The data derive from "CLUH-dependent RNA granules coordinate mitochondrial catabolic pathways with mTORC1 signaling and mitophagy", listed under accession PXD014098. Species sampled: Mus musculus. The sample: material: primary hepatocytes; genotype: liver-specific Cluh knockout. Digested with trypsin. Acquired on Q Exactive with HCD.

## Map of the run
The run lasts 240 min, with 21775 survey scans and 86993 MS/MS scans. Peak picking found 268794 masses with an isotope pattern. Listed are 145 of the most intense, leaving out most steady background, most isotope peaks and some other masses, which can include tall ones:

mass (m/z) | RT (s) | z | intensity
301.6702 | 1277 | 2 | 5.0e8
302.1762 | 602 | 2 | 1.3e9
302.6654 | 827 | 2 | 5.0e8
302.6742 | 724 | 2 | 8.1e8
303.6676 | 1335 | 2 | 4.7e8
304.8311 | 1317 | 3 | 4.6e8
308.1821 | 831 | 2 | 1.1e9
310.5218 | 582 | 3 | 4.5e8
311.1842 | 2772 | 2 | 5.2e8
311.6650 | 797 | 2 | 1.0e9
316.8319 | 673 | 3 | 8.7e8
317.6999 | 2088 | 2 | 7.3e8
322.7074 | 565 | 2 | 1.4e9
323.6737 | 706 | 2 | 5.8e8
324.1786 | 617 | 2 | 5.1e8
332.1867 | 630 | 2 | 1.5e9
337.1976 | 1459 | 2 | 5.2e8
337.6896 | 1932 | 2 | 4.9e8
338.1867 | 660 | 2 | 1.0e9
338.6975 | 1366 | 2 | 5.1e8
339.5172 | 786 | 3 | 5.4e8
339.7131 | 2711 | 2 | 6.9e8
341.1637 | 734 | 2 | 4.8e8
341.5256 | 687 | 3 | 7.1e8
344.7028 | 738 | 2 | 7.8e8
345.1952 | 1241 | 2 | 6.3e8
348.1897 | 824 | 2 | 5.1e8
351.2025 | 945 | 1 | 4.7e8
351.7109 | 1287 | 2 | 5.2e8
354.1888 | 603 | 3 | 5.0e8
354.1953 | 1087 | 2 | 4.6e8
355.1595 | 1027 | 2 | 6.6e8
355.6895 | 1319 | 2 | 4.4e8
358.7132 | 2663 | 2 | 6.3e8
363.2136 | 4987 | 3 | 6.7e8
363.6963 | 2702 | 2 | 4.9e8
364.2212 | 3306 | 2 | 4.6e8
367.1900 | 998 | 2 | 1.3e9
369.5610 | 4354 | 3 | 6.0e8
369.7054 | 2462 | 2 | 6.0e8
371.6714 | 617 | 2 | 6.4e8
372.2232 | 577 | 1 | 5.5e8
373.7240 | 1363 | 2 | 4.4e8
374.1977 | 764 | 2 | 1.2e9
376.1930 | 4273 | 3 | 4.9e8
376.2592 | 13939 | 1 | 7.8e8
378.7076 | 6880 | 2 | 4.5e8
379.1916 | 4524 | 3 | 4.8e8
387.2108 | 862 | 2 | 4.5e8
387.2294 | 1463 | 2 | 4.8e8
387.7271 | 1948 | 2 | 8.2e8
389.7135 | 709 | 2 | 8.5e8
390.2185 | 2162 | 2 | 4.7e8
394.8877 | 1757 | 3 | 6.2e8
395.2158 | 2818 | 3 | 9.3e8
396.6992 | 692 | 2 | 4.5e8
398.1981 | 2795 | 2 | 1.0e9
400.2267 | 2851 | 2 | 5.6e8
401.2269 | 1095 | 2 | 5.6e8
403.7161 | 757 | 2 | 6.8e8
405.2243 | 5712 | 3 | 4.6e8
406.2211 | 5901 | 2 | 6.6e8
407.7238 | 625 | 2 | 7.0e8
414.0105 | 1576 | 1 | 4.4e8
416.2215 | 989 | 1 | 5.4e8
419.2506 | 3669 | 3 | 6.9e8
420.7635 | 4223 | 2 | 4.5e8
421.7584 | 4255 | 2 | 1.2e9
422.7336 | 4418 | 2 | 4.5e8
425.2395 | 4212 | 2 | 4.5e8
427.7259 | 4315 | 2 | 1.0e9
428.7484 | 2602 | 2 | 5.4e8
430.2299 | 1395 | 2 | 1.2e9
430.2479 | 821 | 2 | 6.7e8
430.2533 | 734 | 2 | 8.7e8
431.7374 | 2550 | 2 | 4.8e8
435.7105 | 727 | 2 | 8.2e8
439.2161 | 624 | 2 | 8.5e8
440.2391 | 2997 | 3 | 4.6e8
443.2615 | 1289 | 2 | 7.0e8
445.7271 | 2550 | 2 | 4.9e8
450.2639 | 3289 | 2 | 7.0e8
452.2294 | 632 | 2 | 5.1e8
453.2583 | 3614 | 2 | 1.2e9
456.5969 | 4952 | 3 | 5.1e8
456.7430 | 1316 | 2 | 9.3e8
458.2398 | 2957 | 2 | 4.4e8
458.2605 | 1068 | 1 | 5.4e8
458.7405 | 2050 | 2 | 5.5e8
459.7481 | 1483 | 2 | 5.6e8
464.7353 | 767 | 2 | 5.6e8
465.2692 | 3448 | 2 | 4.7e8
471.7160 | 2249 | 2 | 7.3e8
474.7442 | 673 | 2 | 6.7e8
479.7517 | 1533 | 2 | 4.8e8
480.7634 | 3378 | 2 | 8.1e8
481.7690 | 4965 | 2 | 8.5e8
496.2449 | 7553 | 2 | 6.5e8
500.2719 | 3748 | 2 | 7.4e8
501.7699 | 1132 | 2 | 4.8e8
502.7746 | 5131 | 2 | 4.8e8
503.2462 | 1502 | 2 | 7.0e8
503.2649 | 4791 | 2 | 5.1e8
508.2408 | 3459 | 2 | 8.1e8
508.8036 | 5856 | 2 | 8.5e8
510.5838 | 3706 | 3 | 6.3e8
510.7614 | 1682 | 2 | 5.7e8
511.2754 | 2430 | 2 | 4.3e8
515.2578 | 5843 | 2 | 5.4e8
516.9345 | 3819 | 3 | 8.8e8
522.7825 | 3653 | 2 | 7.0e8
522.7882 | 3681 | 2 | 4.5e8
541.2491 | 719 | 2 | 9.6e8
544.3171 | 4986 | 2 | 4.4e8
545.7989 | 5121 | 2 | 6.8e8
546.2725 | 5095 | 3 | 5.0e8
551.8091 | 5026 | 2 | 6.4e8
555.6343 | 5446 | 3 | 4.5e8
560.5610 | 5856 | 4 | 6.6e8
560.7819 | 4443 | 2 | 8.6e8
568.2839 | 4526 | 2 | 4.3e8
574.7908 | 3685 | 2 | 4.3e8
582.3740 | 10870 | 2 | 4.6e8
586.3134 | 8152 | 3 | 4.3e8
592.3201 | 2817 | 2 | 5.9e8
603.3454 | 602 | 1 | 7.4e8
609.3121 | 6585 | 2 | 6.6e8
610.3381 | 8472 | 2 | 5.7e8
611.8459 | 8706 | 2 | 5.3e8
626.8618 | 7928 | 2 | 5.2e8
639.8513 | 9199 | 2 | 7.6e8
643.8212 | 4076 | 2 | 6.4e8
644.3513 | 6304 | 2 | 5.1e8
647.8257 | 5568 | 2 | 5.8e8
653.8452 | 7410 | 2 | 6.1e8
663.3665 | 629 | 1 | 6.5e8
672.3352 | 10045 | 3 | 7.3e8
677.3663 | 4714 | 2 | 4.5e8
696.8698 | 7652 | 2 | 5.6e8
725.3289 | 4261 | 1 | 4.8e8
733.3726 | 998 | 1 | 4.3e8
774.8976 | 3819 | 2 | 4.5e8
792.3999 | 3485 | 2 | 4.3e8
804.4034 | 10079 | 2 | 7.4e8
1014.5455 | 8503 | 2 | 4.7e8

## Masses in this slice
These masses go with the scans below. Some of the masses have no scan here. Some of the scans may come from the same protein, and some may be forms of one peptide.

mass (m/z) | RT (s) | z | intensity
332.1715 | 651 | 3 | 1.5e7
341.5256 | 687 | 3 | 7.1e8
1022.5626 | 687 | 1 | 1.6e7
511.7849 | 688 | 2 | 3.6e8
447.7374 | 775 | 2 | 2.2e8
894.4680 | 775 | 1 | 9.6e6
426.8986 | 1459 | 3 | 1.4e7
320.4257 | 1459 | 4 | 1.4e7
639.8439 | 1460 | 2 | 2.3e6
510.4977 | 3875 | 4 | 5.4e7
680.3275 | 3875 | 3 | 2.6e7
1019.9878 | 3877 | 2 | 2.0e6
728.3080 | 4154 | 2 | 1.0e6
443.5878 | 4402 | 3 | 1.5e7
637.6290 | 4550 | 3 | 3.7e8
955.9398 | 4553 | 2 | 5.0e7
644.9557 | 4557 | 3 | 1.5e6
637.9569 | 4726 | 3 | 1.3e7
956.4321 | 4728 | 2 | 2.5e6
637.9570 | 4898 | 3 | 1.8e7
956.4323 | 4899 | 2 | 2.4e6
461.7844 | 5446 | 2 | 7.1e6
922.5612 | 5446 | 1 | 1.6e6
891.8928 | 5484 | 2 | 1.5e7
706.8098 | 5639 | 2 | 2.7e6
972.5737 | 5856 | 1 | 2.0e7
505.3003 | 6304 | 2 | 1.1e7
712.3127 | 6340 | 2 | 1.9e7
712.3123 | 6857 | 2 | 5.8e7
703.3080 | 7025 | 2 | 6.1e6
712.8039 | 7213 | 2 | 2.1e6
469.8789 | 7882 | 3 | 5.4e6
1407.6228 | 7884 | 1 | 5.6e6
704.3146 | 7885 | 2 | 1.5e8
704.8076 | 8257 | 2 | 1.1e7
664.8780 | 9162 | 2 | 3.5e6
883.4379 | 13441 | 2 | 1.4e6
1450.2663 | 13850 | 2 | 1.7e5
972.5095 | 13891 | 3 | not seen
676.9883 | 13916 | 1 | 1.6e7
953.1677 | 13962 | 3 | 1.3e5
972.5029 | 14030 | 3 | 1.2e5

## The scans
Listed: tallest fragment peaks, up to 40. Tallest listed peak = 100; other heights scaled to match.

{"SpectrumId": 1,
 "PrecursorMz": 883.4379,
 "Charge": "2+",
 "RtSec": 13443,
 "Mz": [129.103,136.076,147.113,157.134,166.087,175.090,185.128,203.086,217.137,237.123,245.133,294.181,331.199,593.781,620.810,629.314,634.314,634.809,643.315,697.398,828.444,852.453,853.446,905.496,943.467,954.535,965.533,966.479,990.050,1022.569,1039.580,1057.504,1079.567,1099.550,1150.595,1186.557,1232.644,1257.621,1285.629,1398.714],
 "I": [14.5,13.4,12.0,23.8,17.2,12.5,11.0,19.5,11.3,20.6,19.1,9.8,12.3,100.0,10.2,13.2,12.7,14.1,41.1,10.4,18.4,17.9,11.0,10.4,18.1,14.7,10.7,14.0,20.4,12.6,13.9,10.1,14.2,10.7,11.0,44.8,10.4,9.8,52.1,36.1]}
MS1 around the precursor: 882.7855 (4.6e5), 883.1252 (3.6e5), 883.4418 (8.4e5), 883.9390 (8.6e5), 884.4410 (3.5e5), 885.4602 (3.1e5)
Sequence: ADLRQLMDNEVLMAF
Match confidence: high
Other possibilities: none
From: Microsomal glutathione S-transferase 1 (Mgst1, Q91VS7)
Annotated peaks: 593.781 b10^2+, 1285.629 b11, 1186.557 b10, 643.315 b11^2+, 1398.714 b12, 237.123 y2, 203.086 internal MA, 245.133 internal LM, 828.444 b7, 943.467 b8, 166.087 y1, 634.809 b11-17^2+, 634.314 b11-18^2+, 175.090 internal MA-28, 217.137 internal LM-28, 697.398 b6, 1057.504 b9, 1257.621 a11

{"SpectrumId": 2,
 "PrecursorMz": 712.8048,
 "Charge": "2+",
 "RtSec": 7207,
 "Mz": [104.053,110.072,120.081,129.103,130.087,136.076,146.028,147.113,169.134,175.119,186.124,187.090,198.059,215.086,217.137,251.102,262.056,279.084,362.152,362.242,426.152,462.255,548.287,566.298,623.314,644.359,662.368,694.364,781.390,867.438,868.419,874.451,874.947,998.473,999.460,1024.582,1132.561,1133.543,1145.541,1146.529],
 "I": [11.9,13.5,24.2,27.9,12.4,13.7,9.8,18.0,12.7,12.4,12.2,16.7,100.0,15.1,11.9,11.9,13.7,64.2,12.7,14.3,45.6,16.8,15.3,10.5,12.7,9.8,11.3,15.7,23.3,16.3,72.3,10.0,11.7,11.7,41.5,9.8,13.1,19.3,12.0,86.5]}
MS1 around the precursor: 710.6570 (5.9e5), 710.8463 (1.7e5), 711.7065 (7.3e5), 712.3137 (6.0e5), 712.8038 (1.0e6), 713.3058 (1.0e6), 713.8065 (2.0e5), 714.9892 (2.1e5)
Sequence: MM[Oxidation]FMSSATAFQ[Deamidated]R
Match confidence: medium
Other possibilities: M[Oxidation]MFMSSATAFQ[Deamidated]R - very low
From: Microsomal glutathione S-transferase 1 (Mgst1, Q91VS7)
Annotated peaks (best match): 1146.529 y10, 868.419 y8, 279.084 b2, 426.152 b3, 999.460 y9, 120.081 imm. F, 781.390 y7, 215.086 b2-64, 623.314 y5, 362.152 b3-64, 175.119 y1, 104.053 imm. M

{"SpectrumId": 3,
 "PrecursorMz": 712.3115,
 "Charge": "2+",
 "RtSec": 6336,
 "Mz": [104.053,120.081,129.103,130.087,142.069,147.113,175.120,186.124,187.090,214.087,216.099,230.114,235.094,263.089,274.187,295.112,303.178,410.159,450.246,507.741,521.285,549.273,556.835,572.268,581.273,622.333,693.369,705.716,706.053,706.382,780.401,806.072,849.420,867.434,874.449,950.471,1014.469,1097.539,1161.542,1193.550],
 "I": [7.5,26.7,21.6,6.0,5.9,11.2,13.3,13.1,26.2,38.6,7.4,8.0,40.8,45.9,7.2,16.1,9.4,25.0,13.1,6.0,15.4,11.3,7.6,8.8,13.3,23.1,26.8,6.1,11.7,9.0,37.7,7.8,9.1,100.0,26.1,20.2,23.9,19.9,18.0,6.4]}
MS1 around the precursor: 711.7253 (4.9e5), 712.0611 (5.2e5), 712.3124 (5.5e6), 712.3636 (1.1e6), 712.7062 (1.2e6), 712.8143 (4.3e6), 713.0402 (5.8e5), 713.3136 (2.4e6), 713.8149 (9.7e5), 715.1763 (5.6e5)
Sequence: MMFM[Oxidation]SSATAFQR
Match confidence: high
Other possibilities: none
From: Microsomal glutathione S-transferase 1 (Mgst1, Q91VS7)
Annotated peaks: 867.434 y8, 263.089 b2, 235.094 a2, 780.401 y7, 693.369 y6, 120.081 imm. F, 410.159 b3, 1014.469 y9, 622.333 y5, 950.471 y9-64, 1097.539 y10-64, 1161.542 y10, 295.112 internal FM[Oxidation], 521.285 y4, 581.273 y10^2+, 175.120 y1, 450.246 y3, 549.273 y10-64^2+, 303.178 y2, 849.420 y8-18, 572.268 y10-18^2+, 104.053 imm. M, 507.741 y9^2+

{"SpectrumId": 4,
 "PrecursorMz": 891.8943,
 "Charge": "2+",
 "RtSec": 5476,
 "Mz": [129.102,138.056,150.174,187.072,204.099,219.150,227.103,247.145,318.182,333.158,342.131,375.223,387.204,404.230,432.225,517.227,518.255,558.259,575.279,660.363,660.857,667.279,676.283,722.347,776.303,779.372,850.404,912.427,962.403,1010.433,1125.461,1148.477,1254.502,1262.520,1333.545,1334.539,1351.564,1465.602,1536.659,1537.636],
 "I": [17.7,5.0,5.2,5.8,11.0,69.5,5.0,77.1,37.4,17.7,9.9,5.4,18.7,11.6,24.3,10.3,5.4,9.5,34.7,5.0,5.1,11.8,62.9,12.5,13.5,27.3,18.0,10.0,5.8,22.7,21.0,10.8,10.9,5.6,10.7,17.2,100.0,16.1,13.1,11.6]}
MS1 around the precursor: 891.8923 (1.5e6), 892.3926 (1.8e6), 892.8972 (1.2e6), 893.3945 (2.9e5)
Sequence: VFANPEDC[Carbamidomethyl]AGFGKGENA
Match confidence: high
Other possibilities: none
From: Microsomal glutathione S-transferase 1 (Mgst1, Q91VS7)
Annotated peaks: 1351.564 y13, 247.145 b2, 219.150 a2, 676.283 y13^2+, 318.182 b3, 575.279 y6, 779.372 y8, 432.225 b4, 1010.433 y10, 1125.461 y11, 850.404 y9, 333.158 internal FAN, 1334.539 y13-17, 1465.602 y14, 1536.659 y15, 722.347 y7, 667.279 y13-18^2+, 404.230 a4, 204.099 y2, 1254.502 y12, 1333.545 y13-18, 342.131 internal PED, 558.259 y6-17, 187.072 y2-17, 518.255 y5, 227.103 internal PE

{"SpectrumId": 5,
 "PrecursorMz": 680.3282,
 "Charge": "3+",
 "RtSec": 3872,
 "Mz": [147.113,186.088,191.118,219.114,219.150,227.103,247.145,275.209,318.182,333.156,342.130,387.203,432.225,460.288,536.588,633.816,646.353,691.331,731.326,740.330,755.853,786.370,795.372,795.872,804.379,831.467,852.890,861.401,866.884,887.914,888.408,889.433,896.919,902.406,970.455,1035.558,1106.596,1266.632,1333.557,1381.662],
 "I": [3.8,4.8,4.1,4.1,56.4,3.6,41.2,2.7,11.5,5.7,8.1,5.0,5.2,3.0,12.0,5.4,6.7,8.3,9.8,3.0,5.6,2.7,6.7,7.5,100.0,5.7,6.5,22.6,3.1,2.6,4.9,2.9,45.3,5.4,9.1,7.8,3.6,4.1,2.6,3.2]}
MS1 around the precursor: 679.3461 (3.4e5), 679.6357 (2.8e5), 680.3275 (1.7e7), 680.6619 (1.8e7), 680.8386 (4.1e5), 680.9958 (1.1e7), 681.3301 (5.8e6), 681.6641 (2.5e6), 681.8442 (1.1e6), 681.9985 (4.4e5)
Against scan 4, this peptide measures about 256.19 Da heavier. The peaks in common include that scan's b2, b3 and b4. Moved by the same mass: that scan's y2 to 460.288 (y4 here), y6 to 831.467 (y8 here), y8 to 1035.558 (y10 here), y9 to 1106.596 (y11 here), y10 to 1266.632 (y12 here).
Sequence: VFANPEDC[Carbamidomethyl]AGFGKGENAKK
Match confidence: high
Other possibilities: none
From: Microsomal glutathione S-transferase 1 (Mgst1, Q91VS7)
Annotated peaks: 804.379 y15^2+, 219.150 a2, 896.919 y17^2+, 247.145 b2, 861.401 y16^2+, 318.182 b3, 970.455 y18^2+, 691.331 y13^2+, 342.130 internal PED, 1035.558 y10, 795.872 y15-17^2+, 795.372 y15-18^2+, 646.353 y6, 852.890 y16-17^2+, 831.467 y8, 333.156 internal FAN, 755.853 y14^2+, 633.816 y12^2+, 432.225 b4, 888.408 y17-17^2+, 186.088 internal AN, 219.114 internal FA, 191.118 internal FA-28, 1266.632 y12, 147.113 y1, 227.103 internal PE, 1106.596 y11, 1381.662 y13, 460.288 y4, 275.209 y2, 887.914 y17-18^2+

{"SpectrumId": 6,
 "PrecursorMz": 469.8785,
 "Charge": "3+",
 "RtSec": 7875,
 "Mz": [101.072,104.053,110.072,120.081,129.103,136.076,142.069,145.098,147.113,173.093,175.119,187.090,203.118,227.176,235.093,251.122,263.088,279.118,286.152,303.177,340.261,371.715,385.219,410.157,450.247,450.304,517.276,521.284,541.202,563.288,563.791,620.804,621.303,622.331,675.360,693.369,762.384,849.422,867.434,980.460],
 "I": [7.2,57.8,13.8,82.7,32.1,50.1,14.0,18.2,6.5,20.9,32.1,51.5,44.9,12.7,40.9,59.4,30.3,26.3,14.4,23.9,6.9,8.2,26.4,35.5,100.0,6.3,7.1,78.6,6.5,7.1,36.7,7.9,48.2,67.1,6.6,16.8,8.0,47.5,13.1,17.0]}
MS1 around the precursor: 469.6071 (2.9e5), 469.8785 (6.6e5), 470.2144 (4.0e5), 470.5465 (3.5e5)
Relative to scan 3, the neutral mass is about 15.99 Da lighter. Shared peaks include that scan's b3, y1, y2, y3, y4, y5, y6 and y8.
Sequence: MMFMSSATAFQR
Match confidence: high
Other possibilities: none
From: Microsomal glutathione S-transferase 1 (Mgst1, Q91VS7)
Annotated peaks: 450.247 y3, 120.081 imm. F, 521.284 y4, 622.331 y5, 251.122 internal MF-28, 104.053 imm. M, 849.422 y8-18, 235.093 a2, 410.157 b3, 175.119 y1, 263.088 b2, 279.118 internal MF, 303.177 y2, 173.093 internal AT, 145.098 internal AT-28, 980.460 y9-18, 693.369 y6, 286.152 y2-17, 867.434 y8, 762.384 y7-18, 101.072 imm. Q, 675.360 y6-18, 541.202 b4

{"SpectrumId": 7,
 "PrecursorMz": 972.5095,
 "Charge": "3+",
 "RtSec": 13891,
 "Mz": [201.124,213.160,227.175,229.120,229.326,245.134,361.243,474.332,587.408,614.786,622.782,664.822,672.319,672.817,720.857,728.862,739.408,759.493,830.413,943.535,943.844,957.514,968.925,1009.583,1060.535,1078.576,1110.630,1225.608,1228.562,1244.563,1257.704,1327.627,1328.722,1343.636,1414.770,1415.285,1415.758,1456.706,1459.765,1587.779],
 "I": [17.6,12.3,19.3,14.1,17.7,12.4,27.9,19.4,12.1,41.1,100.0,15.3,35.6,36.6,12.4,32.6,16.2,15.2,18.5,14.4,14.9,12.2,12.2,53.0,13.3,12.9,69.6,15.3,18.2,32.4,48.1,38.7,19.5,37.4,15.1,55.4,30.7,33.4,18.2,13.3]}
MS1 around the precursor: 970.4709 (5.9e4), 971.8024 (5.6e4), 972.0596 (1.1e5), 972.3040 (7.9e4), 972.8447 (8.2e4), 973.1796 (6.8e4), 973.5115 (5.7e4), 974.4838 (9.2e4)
Sequence: [Acetyl]-ADLRQLM[Oxidation]DNEVLMAFTSYATIILTK
Match confidence: fairly high
Other possibilities: none
From: Microsomal glutathione S-transferase 1 (Mgst1, Q91VS7)
Annotated peaks: 622.782 b10^2+, 1110.630 y10, 1009.583 y9, 1257.704 y11, 1343.636 b11, 672.817 b11^2+ M+1, 672.319 b11^2+, 1456.706 b12, 728.862 b12^2+, 1244.563 b10, 361.243 y3, 1328.722 y12, 474.332 y4, 227.175 internal II, 1459.765 y13, 201.124 internal DL-28, 739.408 b6, 759.493 y7, 229.120 internal DL, 1587.779 b13, 213.160 internal VL, 587.408 y5

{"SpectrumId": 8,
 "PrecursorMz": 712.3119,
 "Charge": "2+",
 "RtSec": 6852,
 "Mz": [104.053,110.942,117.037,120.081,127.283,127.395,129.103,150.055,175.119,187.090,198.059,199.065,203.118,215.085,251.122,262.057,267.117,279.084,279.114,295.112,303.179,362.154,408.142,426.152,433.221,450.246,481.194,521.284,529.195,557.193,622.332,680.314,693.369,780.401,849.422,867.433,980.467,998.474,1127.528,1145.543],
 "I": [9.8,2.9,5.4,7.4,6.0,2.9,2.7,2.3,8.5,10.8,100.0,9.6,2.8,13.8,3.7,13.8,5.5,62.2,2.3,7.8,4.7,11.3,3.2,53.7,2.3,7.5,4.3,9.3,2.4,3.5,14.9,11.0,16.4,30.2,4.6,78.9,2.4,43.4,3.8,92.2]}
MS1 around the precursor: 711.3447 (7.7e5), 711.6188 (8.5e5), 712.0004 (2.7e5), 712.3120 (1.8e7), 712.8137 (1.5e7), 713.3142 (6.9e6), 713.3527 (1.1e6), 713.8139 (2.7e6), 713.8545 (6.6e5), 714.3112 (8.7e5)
Same precursor as scan 3, but 9 min later. A modification may sit on another residue here, which would move the fragments between the two sites. Recurring here: scan 3's y1, y2, y3, y4, y5, y6, y7 and y8.
Sequence: MM[Oxidation]FMSSATAFQR
Match confidence: medium
Other possibilities: M[Oxidation]MFMSSATAFQR - very low
From: Microsomal glutathione S-transferase 1 (Mgst1, Q91VS7)
Annotated peaks (best match): 1145.543 y10, 867.433 y8, 279.084 b2, 426.152 b3, 998.474 y9, 780.401 y7, 693.369 y6, 622.332 y5, 215.085 b2-64, 362.154 b3-64, 680.314 precursor-64^2+, 104.053 imm. M, 521.284 y4, 175.119 y1, 295.112 internal M[Oxidation]F, 450.246 y3, 120.081 imm. F, 267.117 internal M[Oxidation]F-28, 303.179 y2, 849.422 y8-18, 1127.528 y10-18, 251.122 internal FM-28, 557.193 b4, 408.142 b3-18, 529.195 a4, 980.467 y9-18, 433.221 y3-17, 279.114 internal FM

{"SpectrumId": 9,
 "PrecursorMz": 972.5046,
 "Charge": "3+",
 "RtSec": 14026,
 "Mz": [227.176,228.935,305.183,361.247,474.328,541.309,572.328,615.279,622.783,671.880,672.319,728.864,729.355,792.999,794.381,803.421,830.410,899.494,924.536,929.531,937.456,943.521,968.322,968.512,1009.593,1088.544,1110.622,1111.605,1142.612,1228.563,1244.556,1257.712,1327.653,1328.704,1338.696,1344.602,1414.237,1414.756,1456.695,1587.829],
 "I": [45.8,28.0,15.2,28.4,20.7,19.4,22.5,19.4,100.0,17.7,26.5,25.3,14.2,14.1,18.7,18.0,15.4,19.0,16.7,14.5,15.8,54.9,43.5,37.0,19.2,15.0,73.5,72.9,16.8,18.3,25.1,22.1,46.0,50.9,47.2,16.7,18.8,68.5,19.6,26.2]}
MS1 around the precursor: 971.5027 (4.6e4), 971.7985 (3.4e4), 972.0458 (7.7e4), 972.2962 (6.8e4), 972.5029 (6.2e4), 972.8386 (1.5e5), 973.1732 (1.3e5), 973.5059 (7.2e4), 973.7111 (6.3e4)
The same precursor as scan 7, but 2 min later. Shared peaks include scan 7's b10^2+, b11^2+, b12, b12^2+, y3, y4, y9 and y11.
Sequence: [Acetyl]-ADLRQLM[Oxidation]DNEVLMAFTSYATIILTK
Match confidence: fairly high
Other possibilities: none
From: Microsomal glutathione S-transferase 1 (Mgst1, Q91VS7)
Annotated peaks: 622.783 b10^2+, 361.247 y3, 672.319 b11^2+, 728.864 b12^2+, 1244.556 b10, 1257.712 y11, 474.328 y4, 1456.695 b12, 1009.593 y9, 794.381 b13^2+

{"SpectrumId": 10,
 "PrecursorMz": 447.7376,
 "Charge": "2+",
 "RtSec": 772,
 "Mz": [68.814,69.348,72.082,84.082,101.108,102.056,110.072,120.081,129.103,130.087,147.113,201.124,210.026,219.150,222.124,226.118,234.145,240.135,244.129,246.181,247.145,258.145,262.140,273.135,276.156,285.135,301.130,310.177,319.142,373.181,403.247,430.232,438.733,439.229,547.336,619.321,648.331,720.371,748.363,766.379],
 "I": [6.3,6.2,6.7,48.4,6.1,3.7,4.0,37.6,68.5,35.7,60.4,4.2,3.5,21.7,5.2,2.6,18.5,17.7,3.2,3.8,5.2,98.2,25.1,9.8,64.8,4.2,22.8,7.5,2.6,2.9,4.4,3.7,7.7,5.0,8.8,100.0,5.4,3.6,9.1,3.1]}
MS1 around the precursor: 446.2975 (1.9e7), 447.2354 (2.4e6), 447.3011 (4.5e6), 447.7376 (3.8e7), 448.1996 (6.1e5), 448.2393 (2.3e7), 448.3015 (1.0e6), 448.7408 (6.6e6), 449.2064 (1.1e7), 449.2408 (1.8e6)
Sequence: FVRTDEK
Match confidence: high
Other possibilities: none
From: Microsomal glutathione S-transferase 1 (Mgst1, Q91VS7)
Annotated peaks: 619.321 b5, 258.145 y2-18, 129.103 y1-18, 276.156 y2, 147.113 y1, 84.082 imm. K-17, 120.081 imm. F, 130.087 y1-17, 219.150 a2, 748.363 b6, 438.733 precursor-18^2+, 72.082 imm. V, 101.108 imm. K, 648.331 y5, 247.145 b2, 439.229 precursor-17^2+, 403.247 b3, 102.056 imm. E, 720.371 a6, 373.181 internal RTD

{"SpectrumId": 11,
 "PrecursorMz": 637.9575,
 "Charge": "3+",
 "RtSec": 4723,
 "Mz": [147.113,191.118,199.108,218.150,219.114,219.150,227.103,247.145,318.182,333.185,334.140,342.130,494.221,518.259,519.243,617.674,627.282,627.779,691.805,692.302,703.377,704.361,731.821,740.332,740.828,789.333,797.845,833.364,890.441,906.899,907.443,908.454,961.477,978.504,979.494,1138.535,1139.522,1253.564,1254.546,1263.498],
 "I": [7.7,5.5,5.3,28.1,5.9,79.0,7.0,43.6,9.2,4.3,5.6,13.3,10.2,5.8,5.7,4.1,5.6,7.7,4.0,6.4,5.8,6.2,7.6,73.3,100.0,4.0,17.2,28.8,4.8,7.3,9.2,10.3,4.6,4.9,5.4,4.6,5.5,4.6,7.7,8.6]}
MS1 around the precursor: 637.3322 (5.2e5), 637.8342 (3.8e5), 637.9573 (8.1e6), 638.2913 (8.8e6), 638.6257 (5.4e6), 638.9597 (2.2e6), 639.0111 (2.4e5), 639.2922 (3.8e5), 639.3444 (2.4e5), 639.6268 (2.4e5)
Against scan 5, this peptide measures about 127.11 Da lighter. Recurring here: scan 5's b2, b3 and y1. Moved by the same mass: that scan's y6 to 519.243 (y5 here), y8 to 704.361 (y7 here), y10 to 908.454 (y9 here), y11 to 979.494 (y10 here), y12 to 1139.522 (y11 here).
Sequence: VFANPEDC[Carbamidomethyl]AGFGKGEN[Deamidated]AK
Match confidence: medium
Other possibilities: VFAN[Deamidated]PEDC[Carbamidomethyl]AGFGKGENAK - very low
From: Microsomal glutathione S-transferase 1 (Mgst1, Q91VS7)
Annotated peaks (best match): 740.828 y14^2+, 219.150 a2, 247.145 b2, 833.364 y16^2+, 218.150 y2, 797.845 y15^2+, 342.130 internal PED, 908.454 y9, 318.182 b3, 147.113 y1, 1254.546 y12, 627.779 y12^2+, 731.821 y14-18^2+, 906.899 y17^2+, 227.103 internal PE, 692.302 y13^2+, 704.361 y7, 219.114 internal FA, 519.243 y5, 191.118 internal FA-28, 1139.522 y11, 979.494 y10, 199.108 internal PE-28, 890.441 y9-18, 961.477 y10-18, 789.333 y15-17^2+

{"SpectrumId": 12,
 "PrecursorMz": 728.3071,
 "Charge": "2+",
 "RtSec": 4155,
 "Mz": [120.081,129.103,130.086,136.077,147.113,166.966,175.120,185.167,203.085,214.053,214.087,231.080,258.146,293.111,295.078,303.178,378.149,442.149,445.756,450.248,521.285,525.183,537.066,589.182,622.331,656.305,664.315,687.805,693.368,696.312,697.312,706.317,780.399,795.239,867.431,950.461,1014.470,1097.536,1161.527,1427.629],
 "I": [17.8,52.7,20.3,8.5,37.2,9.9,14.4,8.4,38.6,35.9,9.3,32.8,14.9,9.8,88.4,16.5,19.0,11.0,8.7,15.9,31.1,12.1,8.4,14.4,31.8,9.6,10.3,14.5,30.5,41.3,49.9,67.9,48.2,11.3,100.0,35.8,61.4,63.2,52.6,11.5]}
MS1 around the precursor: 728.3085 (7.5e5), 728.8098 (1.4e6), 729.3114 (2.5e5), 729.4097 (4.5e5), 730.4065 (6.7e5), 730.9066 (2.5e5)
Compared with scan 3, this peptide measures about 31.99 Da heavier. Shared peaks include that scan's y3, y4, y5, y6, y7, y8, y9 and y10. Moved by the same mass: scan 3's b2 to 295.078, b3 to 442.149.
Sequence: MM[Dioxidation]FM[Oxidation]SSATAFQR
Match confidence: low
Other possibilities: M[Dioxidation]MFM[Oxidation]SSATAFQR - very low
From: Microsomal glutathione S-transferase 1 (Mgst1, Q91VS7)
Annotated peaks (best match): 867.431 y8, 295.078 b2, 1097.536 y10-64, 1014.470 y9, 1161.527 y10, 780.399 y7, 696.312 precursor-64^2+, 622.331 y5, 521.285 y4, 693.368 y6, 120.081 imm. F, 303.178 y2, 450.248 y3, 589.182 b4, 175.120 y1, 525.183 b4-64, 442.149 b3

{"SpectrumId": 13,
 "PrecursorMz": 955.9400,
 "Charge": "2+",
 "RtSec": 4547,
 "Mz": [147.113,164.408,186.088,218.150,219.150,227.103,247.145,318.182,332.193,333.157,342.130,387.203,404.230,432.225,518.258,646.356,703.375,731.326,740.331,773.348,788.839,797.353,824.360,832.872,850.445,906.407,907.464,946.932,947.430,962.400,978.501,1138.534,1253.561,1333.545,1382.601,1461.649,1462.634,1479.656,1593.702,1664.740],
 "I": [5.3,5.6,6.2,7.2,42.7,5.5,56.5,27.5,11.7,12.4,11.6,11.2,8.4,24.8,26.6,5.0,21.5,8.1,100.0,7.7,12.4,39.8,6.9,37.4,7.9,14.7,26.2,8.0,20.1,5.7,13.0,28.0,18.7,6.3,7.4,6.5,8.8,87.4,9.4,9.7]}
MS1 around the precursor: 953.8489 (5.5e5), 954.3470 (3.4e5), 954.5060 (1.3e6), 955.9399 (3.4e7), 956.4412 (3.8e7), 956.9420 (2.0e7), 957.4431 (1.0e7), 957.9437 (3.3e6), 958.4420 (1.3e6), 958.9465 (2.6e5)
Relative to scan 4, the neutral mass is about 128.09 Da heavier. The peaks in common include that scan's b2, b3 and b4. Moved by the same mass: scan 4's y2 to 332.193 (y3 here), y5 to 646.356 (y6 here), y6 to 703.375 (y7 here), y7 to 850.445 (y8 here), y8 to 907.464 (y9 here).
Sequence: VFANPEDC[Carbamidomethyl]AGFGKGENAK
Match confidence: high
Other possibilities: none
From: Microsomal glutathione S-transferase 1 (Mgst1, Q91VS7)
Annotated peaks: 740.331 y14^2+, 1479.656 y14, 247.145 b2, 219.150 a2, 797.353 y15^2+, 832.872 y16^2+, 1138.534 y11, 318.182 b3, 518.258 y5, 907.464 y9, 432.225 b4, 703.375 y7, 947.430 precursor-17^2+, 1253.561 y12, 906.407 y17^2+, 978.501 y10, 788.839 y15-17^2+, 333.157 internal FAN, 332.193 y3, 342.130 internal PED, 1664.740 y16, 1593.702 y15, 1462.634 y14-17, 404.230 a4, 731.326 y14-18^2+, 946.932 precursor-18^2+, 850.445 y8, 773.348 b7, 1382.601 y13, 218.150 y2, 824.360 y16-17^2+, 1461.649 y14-18, 186.088 internal AN, 227.103 internal PE, 147.113 y1, 646.356 y6

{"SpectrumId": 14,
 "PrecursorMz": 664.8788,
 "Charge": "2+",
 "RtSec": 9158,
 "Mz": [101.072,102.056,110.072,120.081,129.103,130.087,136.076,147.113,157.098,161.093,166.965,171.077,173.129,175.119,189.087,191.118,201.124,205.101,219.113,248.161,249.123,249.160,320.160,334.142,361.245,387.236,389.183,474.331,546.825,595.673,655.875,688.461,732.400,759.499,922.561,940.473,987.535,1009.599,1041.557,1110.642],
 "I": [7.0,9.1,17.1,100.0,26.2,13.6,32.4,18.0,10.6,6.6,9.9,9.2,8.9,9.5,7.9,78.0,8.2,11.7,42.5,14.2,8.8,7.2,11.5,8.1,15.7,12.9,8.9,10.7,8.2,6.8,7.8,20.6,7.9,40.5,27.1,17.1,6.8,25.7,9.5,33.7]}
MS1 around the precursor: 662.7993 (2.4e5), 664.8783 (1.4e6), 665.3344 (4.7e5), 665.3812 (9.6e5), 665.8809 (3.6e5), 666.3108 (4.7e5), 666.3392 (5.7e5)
Relative to scan 9, this peptide measures about 1586.75 Da lighter. Recurring here: that scan's y3, y4 and y9.
Sequence: AFTSYATIILTK
Match confidence: high
Other possibilities: none
From: Microsomal glutathione S-transferase 1 (Mgst1, Q91VS7)
Annotated peaks: 120.081 imm. F, 191.118 a2, 219.113 b2, 759.499 y7, 1110.642 y10, 136.076 imm. Y, 922.561 y8, 129.103 y1-18, 1009.599 y9, 688.461 y6, 147.113 y1, 361.245 y3, 248.161 y2, 130.087 y1-17, 320.160 b3, 474.331 y4, 171.077 internal TS-18, 389.183 b4-18, 249.123 internal FT, 546.825 y10-18^2+, 189.087 internal TS, 655.875 precursor-18^2+, 161.093 internal TS-28

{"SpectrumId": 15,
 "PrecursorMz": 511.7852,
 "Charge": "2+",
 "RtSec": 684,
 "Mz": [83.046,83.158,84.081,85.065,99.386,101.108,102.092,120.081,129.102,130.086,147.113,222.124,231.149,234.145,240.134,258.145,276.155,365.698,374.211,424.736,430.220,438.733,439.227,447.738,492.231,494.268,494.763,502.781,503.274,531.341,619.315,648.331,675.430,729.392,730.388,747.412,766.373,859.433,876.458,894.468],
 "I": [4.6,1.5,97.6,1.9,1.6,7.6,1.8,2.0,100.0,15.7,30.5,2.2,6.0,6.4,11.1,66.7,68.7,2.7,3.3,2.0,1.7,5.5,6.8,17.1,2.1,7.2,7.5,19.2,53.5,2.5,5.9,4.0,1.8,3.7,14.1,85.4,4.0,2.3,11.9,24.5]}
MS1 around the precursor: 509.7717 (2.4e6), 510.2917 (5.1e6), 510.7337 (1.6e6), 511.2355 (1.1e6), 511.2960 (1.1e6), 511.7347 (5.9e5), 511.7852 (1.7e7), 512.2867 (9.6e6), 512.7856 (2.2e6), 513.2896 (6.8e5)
Against scan 10, this peptide measures about 128.10 Da heavier. Shared peaks include scan 10's y1, y2 and y5. Shifted by that mass: that scan's b3 to 531.341 (b4 here), b5 to 747.412 (b6 here), b6 to 876.458 (b7 here).
Sequence: KFVRTDEK
Match confidence: high
Other possibilities: none
From: Microsomal glutathione S-transferase 1 (Mgst1, Q91VS7)
Annotated peaks: 129.102 y1-18, 84.081 imm. K-17, 747.412 b6, 276.155 y2, 258.145 y2-18, 503.274 precursor-17^2+, 147.113 y1, 894.468 y7, 502.781 precursor-18^2+, 447.738 y7^2+, 130.086 y1-17, 730.388 b6-17, 876.458 b7, 101.108 a1, 439.227 y7-17^2+, 438.733 b7^2+, 648.331 y5, 374.211 b6^2+, 365.698 b6-17^2+, 531.341 b4, 859.433 b7-17, 492.231 y4, 120.081 imm. F, 430.220 b7-17^2+

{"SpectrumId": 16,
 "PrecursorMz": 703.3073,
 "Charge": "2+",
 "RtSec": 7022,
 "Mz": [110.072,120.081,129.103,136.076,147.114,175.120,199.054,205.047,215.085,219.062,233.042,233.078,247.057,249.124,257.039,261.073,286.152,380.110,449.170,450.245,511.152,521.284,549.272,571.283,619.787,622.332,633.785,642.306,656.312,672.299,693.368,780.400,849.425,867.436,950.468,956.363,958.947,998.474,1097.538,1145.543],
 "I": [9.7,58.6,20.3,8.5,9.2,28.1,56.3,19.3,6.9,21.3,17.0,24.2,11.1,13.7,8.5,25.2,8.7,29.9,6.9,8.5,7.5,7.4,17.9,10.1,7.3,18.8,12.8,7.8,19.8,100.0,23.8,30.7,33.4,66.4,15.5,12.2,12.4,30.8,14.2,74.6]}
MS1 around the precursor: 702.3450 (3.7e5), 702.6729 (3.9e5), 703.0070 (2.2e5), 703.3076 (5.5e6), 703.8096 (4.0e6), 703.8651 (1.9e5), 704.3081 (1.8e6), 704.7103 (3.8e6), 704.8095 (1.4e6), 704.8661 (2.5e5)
Sequence: unknown

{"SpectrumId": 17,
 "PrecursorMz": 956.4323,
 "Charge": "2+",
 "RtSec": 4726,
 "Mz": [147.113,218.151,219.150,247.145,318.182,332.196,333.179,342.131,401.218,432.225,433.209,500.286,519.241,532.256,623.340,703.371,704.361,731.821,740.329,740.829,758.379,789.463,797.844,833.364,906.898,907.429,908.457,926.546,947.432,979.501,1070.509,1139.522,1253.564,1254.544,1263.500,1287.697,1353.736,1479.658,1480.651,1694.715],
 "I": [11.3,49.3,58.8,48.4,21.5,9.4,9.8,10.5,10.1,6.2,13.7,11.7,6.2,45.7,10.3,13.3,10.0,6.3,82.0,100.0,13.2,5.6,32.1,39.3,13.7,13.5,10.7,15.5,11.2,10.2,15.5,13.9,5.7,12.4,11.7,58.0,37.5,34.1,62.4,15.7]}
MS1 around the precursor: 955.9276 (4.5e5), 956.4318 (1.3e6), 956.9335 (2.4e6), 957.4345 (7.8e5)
Against scan 13, the neutral mass is about 0.98 Da heavier. Recurring here: that scan's b2, b3, b4, y1 and y2. Shifted by that mass: scan 13's y3 to 333.179, y5 to 519.241, y7 to 704.361, y9 to 908.457, y10 to 979.501.
Sequence: VFANPEDC[Carbamidomethyl]AGFGKGEN[Deamidated]AK
Match confidence: high
Other possibilities: none
From: Microsomal glutathione S-transferase 1 (Mgst1, Q91VS7)
Annotated peaks: 740.829 y14^2+, 1480.651 y14, 219.150 a2, 218.151 y2, 247.145 b2, 833.364 y16^2+, 797.844 y15^2+, 318.182 b3, 1694.715 b16, 1139.522 y11, 906.898 y17^2+, 1254.544 y12, 147.113 y1, 947.432 precursor-18^2+, 908.457 y9, 342.131 internal PED, 979.501 y10, 704.361 y7, 333.179 y3, 731.821 y14-18^2+, 432.225 b4, 519.241 y5

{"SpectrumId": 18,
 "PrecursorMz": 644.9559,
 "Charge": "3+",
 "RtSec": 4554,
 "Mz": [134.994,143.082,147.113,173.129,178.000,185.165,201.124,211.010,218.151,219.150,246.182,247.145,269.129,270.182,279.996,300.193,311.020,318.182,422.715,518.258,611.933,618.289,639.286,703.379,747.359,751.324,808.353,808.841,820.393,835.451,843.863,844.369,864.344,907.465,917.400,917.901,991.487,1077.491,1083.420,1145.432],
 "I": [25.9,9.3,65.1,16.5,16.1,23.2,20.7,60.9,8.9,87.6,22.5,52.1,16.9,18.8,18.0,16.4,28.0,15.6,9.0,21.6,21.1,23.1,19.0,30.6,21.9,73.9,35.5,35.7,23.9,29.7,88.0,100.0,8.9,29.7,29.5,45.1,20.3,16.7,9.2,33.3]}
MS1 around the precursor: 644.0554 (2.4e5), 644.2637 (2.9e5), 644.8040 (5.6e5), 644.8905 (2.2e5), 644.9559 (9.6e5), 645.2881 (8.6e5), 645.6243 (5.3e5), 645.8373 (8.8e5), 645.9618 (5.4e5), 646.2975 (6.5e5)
Against scan 13, the neutral mass is about 21.98 Da heavier. The peaks in common include scan 13's b2, b3, y1, y2, y5, y7 and y9. Moved by the same mass, divided by the ion's charge: scan 13's y14^2+ to 751.324, y16^2+ to 843.863, y17^2+ to 917.400.
Sequence: VFANPEDC[Carbamidomethyl]AGFGKGENAK and a sodium ion in place of a proton (+21.982 Da), position not fixed by the fragments
Match confidence: fairly high
Other possibilities: none
From: Microsomal glutathione S-transferase 1 (Mgst1, Q91VS7)
Annotated peaks: 844.369 y16^2+ M+1, 843.863 y16^2+, 219.150 a2, 751.324 y14^2+, 147.113 y1, 247.145 b2, 917.901 y17^2+ M+1, 703.379 y7, 907.465 y9, 917.400 y17^2+, 518.258 y5, 611.933 y17^3+, 201.124 y2-17, 639.286 precursor-17^3+, 318.182 b3, 1083.420 b10, 218.151 y2

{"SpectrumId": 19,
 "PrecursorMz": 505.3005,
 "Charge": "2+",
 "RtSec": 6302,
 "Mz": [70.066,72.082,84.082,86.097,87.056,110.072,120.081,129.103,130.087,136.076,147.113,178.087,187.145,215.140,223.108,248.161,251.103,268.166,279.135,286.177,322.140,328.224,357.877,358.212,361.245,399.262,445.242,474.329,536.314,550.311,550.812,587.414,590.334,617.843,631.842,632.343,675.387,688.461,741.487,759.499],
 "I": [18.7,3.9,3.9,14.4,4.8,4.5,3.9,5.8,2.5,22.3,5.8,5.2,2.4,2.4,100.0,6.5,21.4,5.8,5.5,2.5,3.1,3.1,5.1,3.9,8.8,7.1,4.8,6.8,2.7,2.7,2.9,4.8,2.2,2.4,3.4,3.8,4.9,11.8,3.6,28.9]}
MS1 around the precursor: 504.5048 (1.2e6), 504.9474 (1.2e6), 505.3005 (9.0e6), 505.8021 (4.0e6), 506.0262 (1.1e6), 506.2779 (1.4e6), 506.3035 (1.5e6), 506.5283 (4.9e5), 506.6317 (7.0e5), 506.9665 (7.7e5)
Compared with scan 14, this peptide measures about 319.16 Da lighter. The peaks in common include scan 14's y1, y2, y3, y4, y6 and y7.
Sequence: SYATIILTK
Match confidence: high
Other possibilities: none
From: Microsomal glutathione S-transferase 1 (Mgst1, Q91VS7)
Annotated peaks: 223.108 a2, 759.499 y7, 136.076 imm. Y, 251.103 b2, 86.097 imm. L/I, 688.461 y6, 361.245 y3, 399.262 internal ATII, 474.329 y4, 248.161 y2, 147.113 y1, 129.103 y1-18, 268.166 internal ATI-18, 587.414 y5, 84.082 imm. K-17, 741.487 y7-18, 328.224 internal TII, 322.140 b3, 286.177 internal ATI, 130.087 y1-17, 215.140 internal TI, 187.145 internal TI-28

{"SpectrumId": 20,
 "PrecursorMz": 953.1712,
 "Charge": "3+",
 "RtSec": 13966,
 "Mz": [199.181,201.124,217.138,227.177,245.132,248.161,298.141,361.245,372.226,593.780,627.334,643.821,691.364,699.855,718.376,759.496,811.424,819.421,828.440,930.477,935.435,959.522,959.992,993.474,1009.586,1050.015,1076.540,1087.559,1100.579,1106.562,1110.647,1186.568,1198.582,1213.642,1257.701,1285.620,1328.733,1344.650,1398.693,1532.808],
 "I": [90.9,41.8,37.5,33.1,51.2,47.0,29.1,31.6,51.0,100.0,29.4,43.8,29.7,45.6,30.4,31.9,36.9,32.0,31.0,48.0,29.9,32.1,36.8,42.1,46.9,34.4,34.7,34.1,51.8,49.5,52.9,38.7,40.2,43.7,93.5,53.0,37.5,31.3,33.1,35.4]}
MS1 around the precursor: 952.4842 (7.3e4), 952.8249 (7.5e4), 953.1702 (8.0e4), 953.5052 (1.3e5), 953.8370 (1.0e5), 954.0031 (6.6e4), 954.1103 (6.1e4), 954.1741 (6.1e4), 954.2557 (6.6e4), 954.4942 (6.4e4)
Relative to scan 1, the neutral mass is about 1091.63 Da heavier. The peaks in common include that scan's b7, b10, b10^2+, b11 and b12. Moved by the same mass: that scan's y1 to 1257.701 (y11 here), y2 to 1328.733 (y12 here).
Sequence: ADLRQLMDNEVLMAFTSYATIILTK
Match confidence: fairly high
Other possibilities: none
From: Microsomal glutathione S-transferase 1 (Mgst1, Q91VS7)
Annotated peaks: 593.780 b10^2+, 1257.701 y11, 199.181 internal II-28, 1285.620 b11, 1110.647 y10, 245.132 internal LM, 248.161 y2, 1009.586 y9, 699.855 b12^2+, 1186.568 b10, 1328.733 y12, 217.138 internal LM-28, 811.424 b7-17, 1050.015 b18^2+, 227.177 internal II, 1398.693 b12, 759.496 y7, 361.245 y3, 828.440 b7

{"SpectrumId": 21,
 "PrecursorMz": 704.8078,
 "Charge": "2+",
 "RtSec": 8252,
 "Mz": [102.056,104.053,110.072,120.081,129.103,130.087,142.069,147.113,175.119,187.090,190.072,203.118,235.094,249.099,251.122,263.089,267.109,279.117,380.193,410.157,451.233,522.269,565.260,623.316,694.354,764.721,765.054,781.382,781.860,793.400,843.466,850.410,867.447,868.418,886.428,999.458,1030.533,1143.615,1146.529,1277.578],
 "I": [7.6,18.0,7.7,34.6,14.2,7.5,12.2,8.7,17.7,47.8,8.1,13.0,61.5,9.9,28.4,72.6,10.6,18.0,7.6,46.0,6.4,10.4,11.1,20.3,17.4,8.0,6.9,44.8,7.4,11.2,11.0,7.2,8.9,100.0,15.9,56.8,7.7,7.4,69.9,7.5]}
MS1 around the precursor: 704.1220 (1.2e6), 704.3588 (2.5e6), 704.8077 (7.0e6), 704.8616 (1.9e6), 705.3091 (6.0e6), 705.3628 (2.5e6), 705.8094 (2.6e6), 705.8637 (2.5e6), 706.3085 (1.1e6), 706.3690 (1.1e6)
Relative to scan 6, this peptide measures about 0.99 Da heavier. Shared peaks include that scan's b2, b3 and y1. Moved by the same mass: that scan's y3 to 451.233, y4 to 522.269, y5 to 623.316, y6 to 694.354, y8 to 868.418.
Sequence: MMFMSSATAFQ[Deamidated]R
Match confidence: high
Other possibilities: none
From: Microsomal glutathione S-transferase 1 (Mgst1, Q91VS7)
Annotated peaks: 868.418 y8, 263.089 b2, 1146.529 y10, 235.094 a2, 999.458 y9, 410.157 b3, 781.382 y7, 120.081 imm. F, 251.122 internal MF-28, 623.316 y5, 279.117 internal MF, 104.053 imm. M, 175.119 y1, 694.354 y6, 565.260 y10-17^2+, 522.269 y4, 1277.578 y11, 850.410 y8-18, 451.233 y3

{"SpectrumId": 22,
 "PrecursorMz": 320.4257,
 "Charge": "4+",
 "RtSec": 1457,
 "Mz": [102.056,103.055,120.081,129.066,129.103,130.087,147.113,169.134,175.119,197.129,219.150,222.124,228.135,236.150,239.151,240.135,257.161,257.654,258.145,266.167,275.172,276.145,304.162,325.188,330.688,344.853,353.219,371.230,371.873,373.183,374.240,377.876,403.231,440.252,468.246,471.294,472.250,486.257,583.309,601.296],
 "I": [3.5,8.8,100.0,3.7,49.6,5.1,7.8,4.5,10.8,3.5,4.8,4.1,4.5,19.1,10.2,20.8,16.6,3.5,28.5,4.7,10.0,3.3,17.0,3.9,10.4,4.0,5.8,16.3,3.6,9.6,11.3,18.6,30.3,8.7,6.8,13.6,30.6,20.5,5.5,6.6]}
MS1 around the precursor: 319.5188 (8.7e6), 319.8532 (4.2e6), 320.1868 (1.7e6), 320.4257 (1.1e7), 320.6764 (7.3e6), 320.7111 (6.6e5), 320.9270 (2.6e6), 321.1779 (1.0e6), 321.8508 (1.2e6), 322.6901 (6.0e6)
Sequence: FVRTDEKVER
Match confidence: high
Other possibilities: none
From: Microsomal glutathione S-transferase 1 (Mgst1, Q91VS7)
Annotated peaks: 120.081 imm. F, 472.250 internal VRTD, 403.231 y3, 258.145 internal EK, 240.135 internal EK-18, 486.257 internal EKVE, 377.876 y9^3+, 304.162 y2, 257.161 y4-18^2+, 175.119 y1, 330.688 y5^2+, 373.183 internal RTD, 219.150 a2, 266.167 y4^2+, 344.853 y8^3+, 102.056 imm. E, 257.654 y4-17^2+

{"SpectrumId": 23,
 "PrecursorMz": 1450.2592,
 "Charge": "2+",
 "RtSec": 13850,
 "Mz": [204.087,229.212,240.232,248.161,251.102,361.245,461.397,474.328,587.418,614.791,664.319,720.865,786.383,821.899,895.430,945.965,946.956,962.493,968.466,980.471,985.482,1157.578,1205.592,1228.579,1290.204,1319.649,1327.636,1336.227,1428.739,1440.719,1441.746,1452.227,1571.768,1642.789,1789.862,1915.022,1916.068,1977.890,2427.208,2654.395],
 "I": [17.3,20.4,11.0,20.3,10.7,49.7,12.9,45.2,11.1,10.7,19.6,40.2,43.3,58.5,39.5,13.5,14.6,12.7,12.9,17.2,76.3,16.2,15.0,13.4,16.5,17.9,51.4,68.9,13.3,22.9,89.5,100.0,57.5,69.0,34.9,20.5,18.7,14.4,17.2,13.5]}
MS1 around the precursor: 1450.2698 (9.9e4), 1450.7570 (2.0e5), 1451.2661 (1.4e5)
Relative to scan 9, this peptide measures about 15.99 Da lighter. Shared peaks include scan 9's y3 and y4. Shifted by that mass, divided by the ion's charge: that scan's b10 to 1228.579, b12 to 1440.719, b12^2+ to 720.865, b13^2+ to 786.383.
Sequence: [Acetyl]-ADLRQLMDNEVLMAFTSYATIILTK
Match confidence: high
Other possibilities: none
From: Microsomal glutathione S-transferase 1 (Mgst1, Q91VS7)
Annotated peaks: 1441.746 precursor-17^2+, 985.482 b8, 1642.789 b14, 1336.227 y23^2+, 821.899 b14^2+, 1571.768 b13, 1327.636 b11, 361.245 y3, 474.328 y4, 786.383 b13^2+, 720.865 b12^2+, 895.430 b15^2+, 1789.862 b15, 1440.719 b12, 1915.022 y17, 248.161 y2, 980.471 b17-18^2+, 2654.395 y23-17, 945.965 b16^2+, 1228.579 b10, 968.466 b8-17, 587.418 y5, 251.102 internal SY

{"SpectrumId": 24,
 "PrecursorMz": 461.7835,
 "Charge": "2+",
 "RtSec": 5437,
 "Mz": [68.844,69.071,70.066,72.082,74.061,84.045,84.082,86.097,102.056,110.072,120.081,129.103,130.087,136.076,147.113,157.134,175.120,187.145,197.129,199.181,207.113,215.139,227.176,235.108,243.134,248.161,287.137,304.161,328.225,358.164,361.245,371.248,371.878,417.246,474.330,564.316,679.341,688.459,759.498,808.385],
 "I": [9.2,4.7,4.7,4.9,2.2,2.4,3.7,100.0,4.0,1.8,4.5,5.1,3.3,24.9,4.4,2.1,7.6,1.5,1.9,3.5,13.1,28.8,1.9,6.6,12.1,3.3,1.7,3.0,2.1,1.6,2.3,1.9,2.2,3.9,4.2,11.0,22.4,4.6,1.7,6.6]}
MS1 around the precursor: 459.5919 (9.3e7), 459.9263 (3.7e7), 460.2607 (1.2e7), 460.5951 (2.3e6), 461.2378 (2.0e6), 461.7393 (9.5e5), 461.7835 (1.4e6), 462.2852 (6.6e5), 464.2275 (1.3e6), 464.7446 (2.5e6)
Against scan 19, the neutral mass is about 87.03 Da lighter. Shared peaks include that scan's y1, y2, y3, y4, y6 and y7. Shifted by that mass: that scan's b3 to 235.108 (b2 here).
Sequence: YATIILTK
Match confidence: fairly high
Other possibilities: none
From: Microsomal glutathione S-transferase 1 (Mgst1, Q91VS7)
Annotated peaks: 86.097 imm. L/I, 215.139 internal TI, 136.076 imm. Y, 207.113 a2, 235.108 b2, 129.103 y1-18, 688.459 y6, 147.113 y1, 474.330 y4, 84.082 imm. K-17, 199.181 internal II-28, 130.087 y1-17, 248.161 y2, 361.245 y3, 74.061 imm. T, 328.225 internal TII, 197.129 internal TI-18, 371.248 y7-18^2+, 227.176 internal II, 759.498 y7, 187.145 internal TI-28

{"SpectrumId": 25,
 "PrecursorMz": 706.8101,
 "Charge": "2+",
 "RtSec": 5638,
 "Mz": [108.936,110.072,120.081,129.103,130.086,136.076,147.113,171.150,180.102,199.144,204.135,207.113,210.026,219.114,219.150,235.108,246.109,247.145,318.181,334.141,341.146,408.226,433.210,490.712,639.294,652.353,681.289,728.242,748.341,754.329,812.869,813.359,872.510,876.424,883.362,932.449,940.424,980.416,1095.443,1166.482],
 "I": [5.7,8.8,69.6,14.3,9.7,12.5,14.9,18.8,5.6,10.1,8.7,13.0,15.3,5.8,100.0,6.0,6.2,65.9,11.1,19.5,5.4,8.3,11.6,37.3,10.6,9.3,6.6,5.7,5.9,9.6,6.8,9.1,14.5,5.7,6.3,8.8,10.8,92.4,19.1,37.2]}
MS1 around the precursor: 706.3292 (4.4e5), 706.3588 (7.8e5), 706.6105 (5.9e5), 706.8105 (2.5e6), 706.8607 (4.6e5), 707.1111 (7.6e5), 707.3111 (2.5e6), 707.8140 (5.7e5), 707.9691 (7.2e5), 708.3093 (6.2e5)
Compared with scan 17, this peptide measures about 499.24 Da lighter. Recurring here: scan 17's b2, b3 and y1.
Sequence: VFAN[Deamidated]PEDC[Carbamidomethyl]AGFGK
Match confidence: high
Other possibilities: none
From: Microsomal glutathione S-transferase 1 (Mgst1, Q91VS7)
Annotated peaks: 219.150 a2, 980.416 y9, 120.081 imm. F, 247.145 b2, 490.712 y9^2+, 1166.482 y11, 334.141 internal FAN[Deamidated], 1095.443 y10, 147.113 y1, 129.103 y1-18, 433.210 b4, 318.181 b3, 639.294 y6, 130.086 y1-17, 204.135 y2, 408.226 y4, 883.362 y8, 219.114 internal FA

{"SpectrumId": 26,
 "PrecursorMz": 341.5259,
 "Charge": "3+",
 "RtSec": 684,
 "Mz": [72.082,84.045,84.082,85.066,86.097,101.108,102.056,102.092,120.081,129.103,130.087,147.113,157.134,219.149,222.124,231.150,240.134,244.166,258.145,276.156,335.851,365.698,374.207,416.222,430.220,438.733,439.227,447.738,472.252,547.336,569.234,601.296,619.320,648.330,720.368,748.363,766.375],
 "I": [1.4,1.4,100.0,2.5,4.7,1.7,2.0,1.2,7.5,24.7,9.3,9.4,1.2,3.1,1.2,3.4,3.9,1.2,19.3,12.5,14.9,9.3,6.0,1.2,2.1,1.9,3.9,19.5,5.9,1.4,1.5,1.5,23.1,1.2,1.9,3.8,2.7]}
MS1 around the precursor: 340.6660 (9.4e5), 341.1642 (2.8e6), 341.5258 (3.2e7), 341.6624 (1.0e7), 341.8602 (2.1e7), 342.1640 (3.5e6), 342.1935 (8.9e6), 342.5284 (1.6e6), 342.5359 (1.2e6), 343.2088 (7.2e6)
Same neutral mass as scan 15, in a different charge state and at about the same time. Recurring here: that scan's b6^2+, b7^2+, y1, y2, y5 and y7^2+.
Sequence: KFVRTDEK
Match confidence: high
Other possibilities: none
From: Microsomal glutathione S-transferase 1 (Mgst1, Q91VS7)
Annotated peaks: 84.082 imm. K-17, 129.103 y1-18, 447.738 y7^2+, 258.145 y2-18, 335.851 precursor-17^3+, 276.156 y2, 147.113 y1, 130.087 y1-17, 365.698 b6-17^2+, 120.081 imm. F, 374.207 b6^2+, 472.252 internal VRTD, 439.227 y7-17^2+, 430.220 b7-17^2+, 102.056 imm. E, 438.733 b7^2+, 101.108 a1, 72.082 imm. V, 84.045 imm. E-18, 648.330 y5

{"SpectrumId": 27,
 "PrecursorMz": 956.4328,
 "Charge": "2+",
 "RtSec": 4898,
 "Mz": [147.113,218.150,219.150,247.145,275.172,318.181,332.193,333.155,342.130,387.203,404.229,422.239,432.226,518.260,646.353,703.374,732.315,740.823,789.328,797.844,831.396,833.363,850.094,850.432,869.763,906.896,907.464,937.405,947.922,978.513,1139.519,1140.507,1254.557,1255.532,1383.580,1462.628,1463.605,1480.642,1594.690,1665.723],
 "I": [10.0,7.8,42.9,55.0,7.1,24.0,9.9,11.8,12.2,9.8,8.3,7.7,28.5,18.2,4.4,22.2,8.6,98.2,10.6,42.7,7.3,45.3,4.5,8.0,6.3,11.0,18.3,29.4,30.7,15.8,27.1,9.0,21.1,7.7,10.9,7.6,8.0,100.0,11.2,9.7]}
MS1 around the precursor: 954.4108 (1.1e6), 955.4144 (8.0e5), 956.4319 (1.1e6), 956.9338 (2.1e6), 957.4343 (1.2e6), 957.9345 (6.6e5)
Sequence: none found

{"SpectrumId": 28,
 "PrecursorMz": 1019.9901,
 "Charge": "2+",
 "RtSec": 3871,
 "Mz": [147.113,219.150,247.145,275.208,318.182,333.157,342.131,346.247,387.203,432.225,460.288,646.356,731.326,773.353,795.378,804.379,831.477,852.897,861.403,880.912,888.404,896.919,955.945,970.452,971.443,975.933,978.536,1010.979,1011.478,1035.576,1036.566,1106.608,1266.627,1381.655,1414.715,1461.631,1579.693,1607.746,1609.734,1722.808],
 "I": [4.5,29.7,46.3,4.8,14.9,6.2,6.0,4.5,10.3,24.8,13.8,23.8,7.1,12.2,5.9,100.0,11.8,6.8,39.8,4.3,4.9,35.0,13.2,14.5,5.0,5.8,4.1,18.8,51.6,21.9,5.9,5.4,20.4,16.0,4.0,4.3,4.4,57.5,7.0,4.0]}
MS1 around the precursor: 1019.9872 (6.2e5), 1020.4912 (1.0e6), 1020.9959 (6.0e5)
Same neutral mass as scan 5, at another charge and at about the same time. The peaks in common include scan 5's y10, y11, y12, y13, y15^2+, y16^2+, y17^2+ and y18^2+.
Sequence: VFANPEDC[Carbamidomethyl]AGFGKGENAKK
Match confidence: high
Other possibilities: none
From: Microsomal glutathione S-transferase 1 (Mgst1, Q91VS7)
Annotated peaks: 804.379 y15^2+, 1607.746 y15, 1011.478 precursor-17^2+, 247.145 b2, 861.403 y16^2+, 896.919 y17^2+, 219.150 a2, 432.225 b4, 646.356 y6, 1035.576 y10, 1266.627 y12, 1010.979 precursor-18^2+, 1381.655 y13, 318.182 b3, 970.452 y18^2+, 460.288 y4, 773.353 b7, 831.477 y8, 852.897 y16-17^2+, 333.157 internal FAN, 342.131 internal PED, 795.378 y15-18^2+, 1106.608 y11, 888.404 y17-17^2+, 275.208 y2, 147.113 y1, 346.247 y3, 1579.693 b15, 978.536 y9

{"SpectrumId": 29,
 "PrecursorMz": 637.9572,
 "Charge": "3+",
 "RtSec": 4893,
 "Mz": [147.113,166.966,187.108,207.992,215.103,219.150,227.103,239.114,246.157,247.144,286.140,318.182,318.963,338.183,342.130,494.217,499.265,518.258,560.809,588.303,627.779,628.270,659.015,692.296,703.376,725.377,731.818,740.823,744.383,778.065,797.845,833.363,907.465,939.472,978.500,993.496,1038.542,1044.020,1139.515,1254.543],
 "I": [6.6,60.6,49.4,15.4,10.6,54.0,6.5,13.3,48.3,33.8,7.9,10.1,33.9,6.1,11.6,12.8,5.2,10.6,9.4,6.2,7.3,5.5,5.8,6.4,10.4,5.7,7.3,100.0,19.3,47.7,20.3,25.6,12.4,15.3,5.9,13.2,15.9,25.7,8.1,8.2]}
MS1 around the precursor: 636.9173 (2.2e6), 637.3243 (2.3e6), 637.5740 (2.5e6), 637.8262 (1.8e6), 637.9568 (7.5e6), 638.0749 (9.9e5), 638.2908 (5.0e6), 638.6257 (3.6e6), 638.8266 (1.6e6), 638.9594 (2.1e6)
Sequence: no peptide assigned

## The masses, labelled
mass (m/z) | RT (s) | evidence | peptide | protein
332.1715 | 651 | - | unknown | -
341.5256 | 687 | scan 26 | KFVRTDEK | Mgst1
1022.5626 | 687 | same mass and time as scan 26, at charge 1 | KFVRTDEK | Mgst1
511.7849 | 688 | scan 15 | KFVRTDEK | Mgst1
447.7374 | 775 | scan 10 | FVRTDEK | Mgst1
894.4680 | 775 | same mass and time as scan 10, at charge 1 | FVRTDEK | Mgst1
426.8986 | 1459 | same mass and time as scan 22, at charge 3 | FVRTDEKVER | Mgst1
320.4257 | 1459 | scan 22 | FVRTDEKVER | Mgst1
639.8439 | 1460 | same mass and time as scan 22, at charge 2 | FVRTDEKVER | Mgst1
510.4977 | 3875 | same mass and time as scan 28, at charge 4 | VFANPEDC[Carbamidomethyl]AGFGKGENAKK | Mgst1
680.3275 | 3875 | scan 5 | VFANPEDC[Carbamidomethyl]AGFGKGENAKK | Mgst1
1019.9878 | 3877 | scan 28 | VFANPEDC[Carbamidomethyl]AGFGKGENAKK | Mgst1
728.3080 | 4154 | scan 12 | MM[Dioxidation]FM[Oxidation]SSATAFQR (site uncertain) | Mgst1
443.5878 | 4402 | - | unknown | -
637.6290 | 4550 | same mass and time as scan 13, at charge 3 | VFANPEDC[Carbamidomethyl]AGFGKGENAK | Mgst1
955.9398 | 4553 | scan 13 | VFANPEDC[Carbamidomethyl]AGFGKGENAK | Mgst1
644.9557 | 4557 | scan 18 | VFANPEDC[Carbamidomethyl]AGFGKGENAK, carrying a sodium ion in place of a proton (+21.982 Da) at an undetermined site | Mgst1
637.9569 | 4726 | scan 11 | VFANPEDC[Carbamidomethyl]AGFGKGEN[Deamidated]AK (site uncertain) | Mgst1
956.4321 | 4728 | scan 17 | VFANPEDC[Carbamidomethyl]AGFGKGEN[Deamidated]AK | Mgst1
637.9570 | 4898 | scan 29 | unknown | -
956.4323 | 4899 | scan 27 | unknown | -
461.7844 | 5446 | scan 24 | YATIILTK | Mgst1
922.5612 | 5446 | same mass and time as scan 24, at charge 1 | YATIILTK | Mgst1
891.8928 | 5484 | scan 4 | VFANPEDC[Carbamidomethyl]AGFGKGENA | Mgst1
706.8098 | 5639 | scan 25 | VFAN[Deamidated]PEDC[Carbamidomethyl]AGFGK | Mgst1
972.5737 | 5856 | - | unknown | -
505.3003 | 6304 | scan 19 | SYATIILTK | Mgst1
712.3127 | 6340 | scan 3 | MMFM[Oxidation]SSATAFQR | Mgst1
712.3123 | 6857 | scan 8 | MM[Oxidation]FMSSATAFQR (site uncertain) | Mgst1
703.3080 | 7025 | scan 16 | unknown | -
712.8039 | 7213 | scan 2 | MM[Oxidation]FMSSATAFQ[Deamidated]R (site uncertain) | Mgst1
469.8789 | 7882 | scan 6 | MMFMSSATAFQR | Mgst1
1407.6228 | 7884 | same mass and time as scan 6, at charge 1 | MMFMSSATAFQR | Mgst1
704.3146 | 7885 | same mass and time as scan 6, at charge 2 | MMFMSSATAFQR | Mgst1
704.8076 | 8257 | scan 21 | MMFMSSATAFQ[Deamidated]R | Mgst1
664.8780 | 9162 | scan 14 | AFTSYATIILTK | Mgst1
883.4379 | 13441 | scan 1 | ADLRQLMDNEVLMAF | Mgst1
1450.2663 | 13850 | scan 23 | [Acetyl]-ADLRQLMDNEVLMAFTSYATIILTK | Mgst1
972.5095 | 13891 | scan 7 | [Acetyl]-ADLRQLM[Oxidation]DNEVLMAFTSYATIILTK | Mgst1
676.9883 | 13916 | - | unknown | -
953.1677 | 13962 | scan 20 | ADLRQLMDNEVLMAFTSYATIILTK | Mgst1
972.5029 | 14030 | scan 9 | [Acetyl]-ADLRQLM[Oxidation]DNEVLMAFTSYATIILTK | Mgst1

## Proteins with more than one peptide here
- Scans 1, 2, 3, 4, 5, 6, 7, 8, 9, 10, 11, 12, 13, 14, 15, 17, 18, 19, 20, 21, 22, 23, 24, 25, 26 and 28: 13 peptides of Microsomal glutathione S-transferase 1 (Mgst1, Q91VS7). These scans cover residues 2-38 and 43-71 of its 155 residues.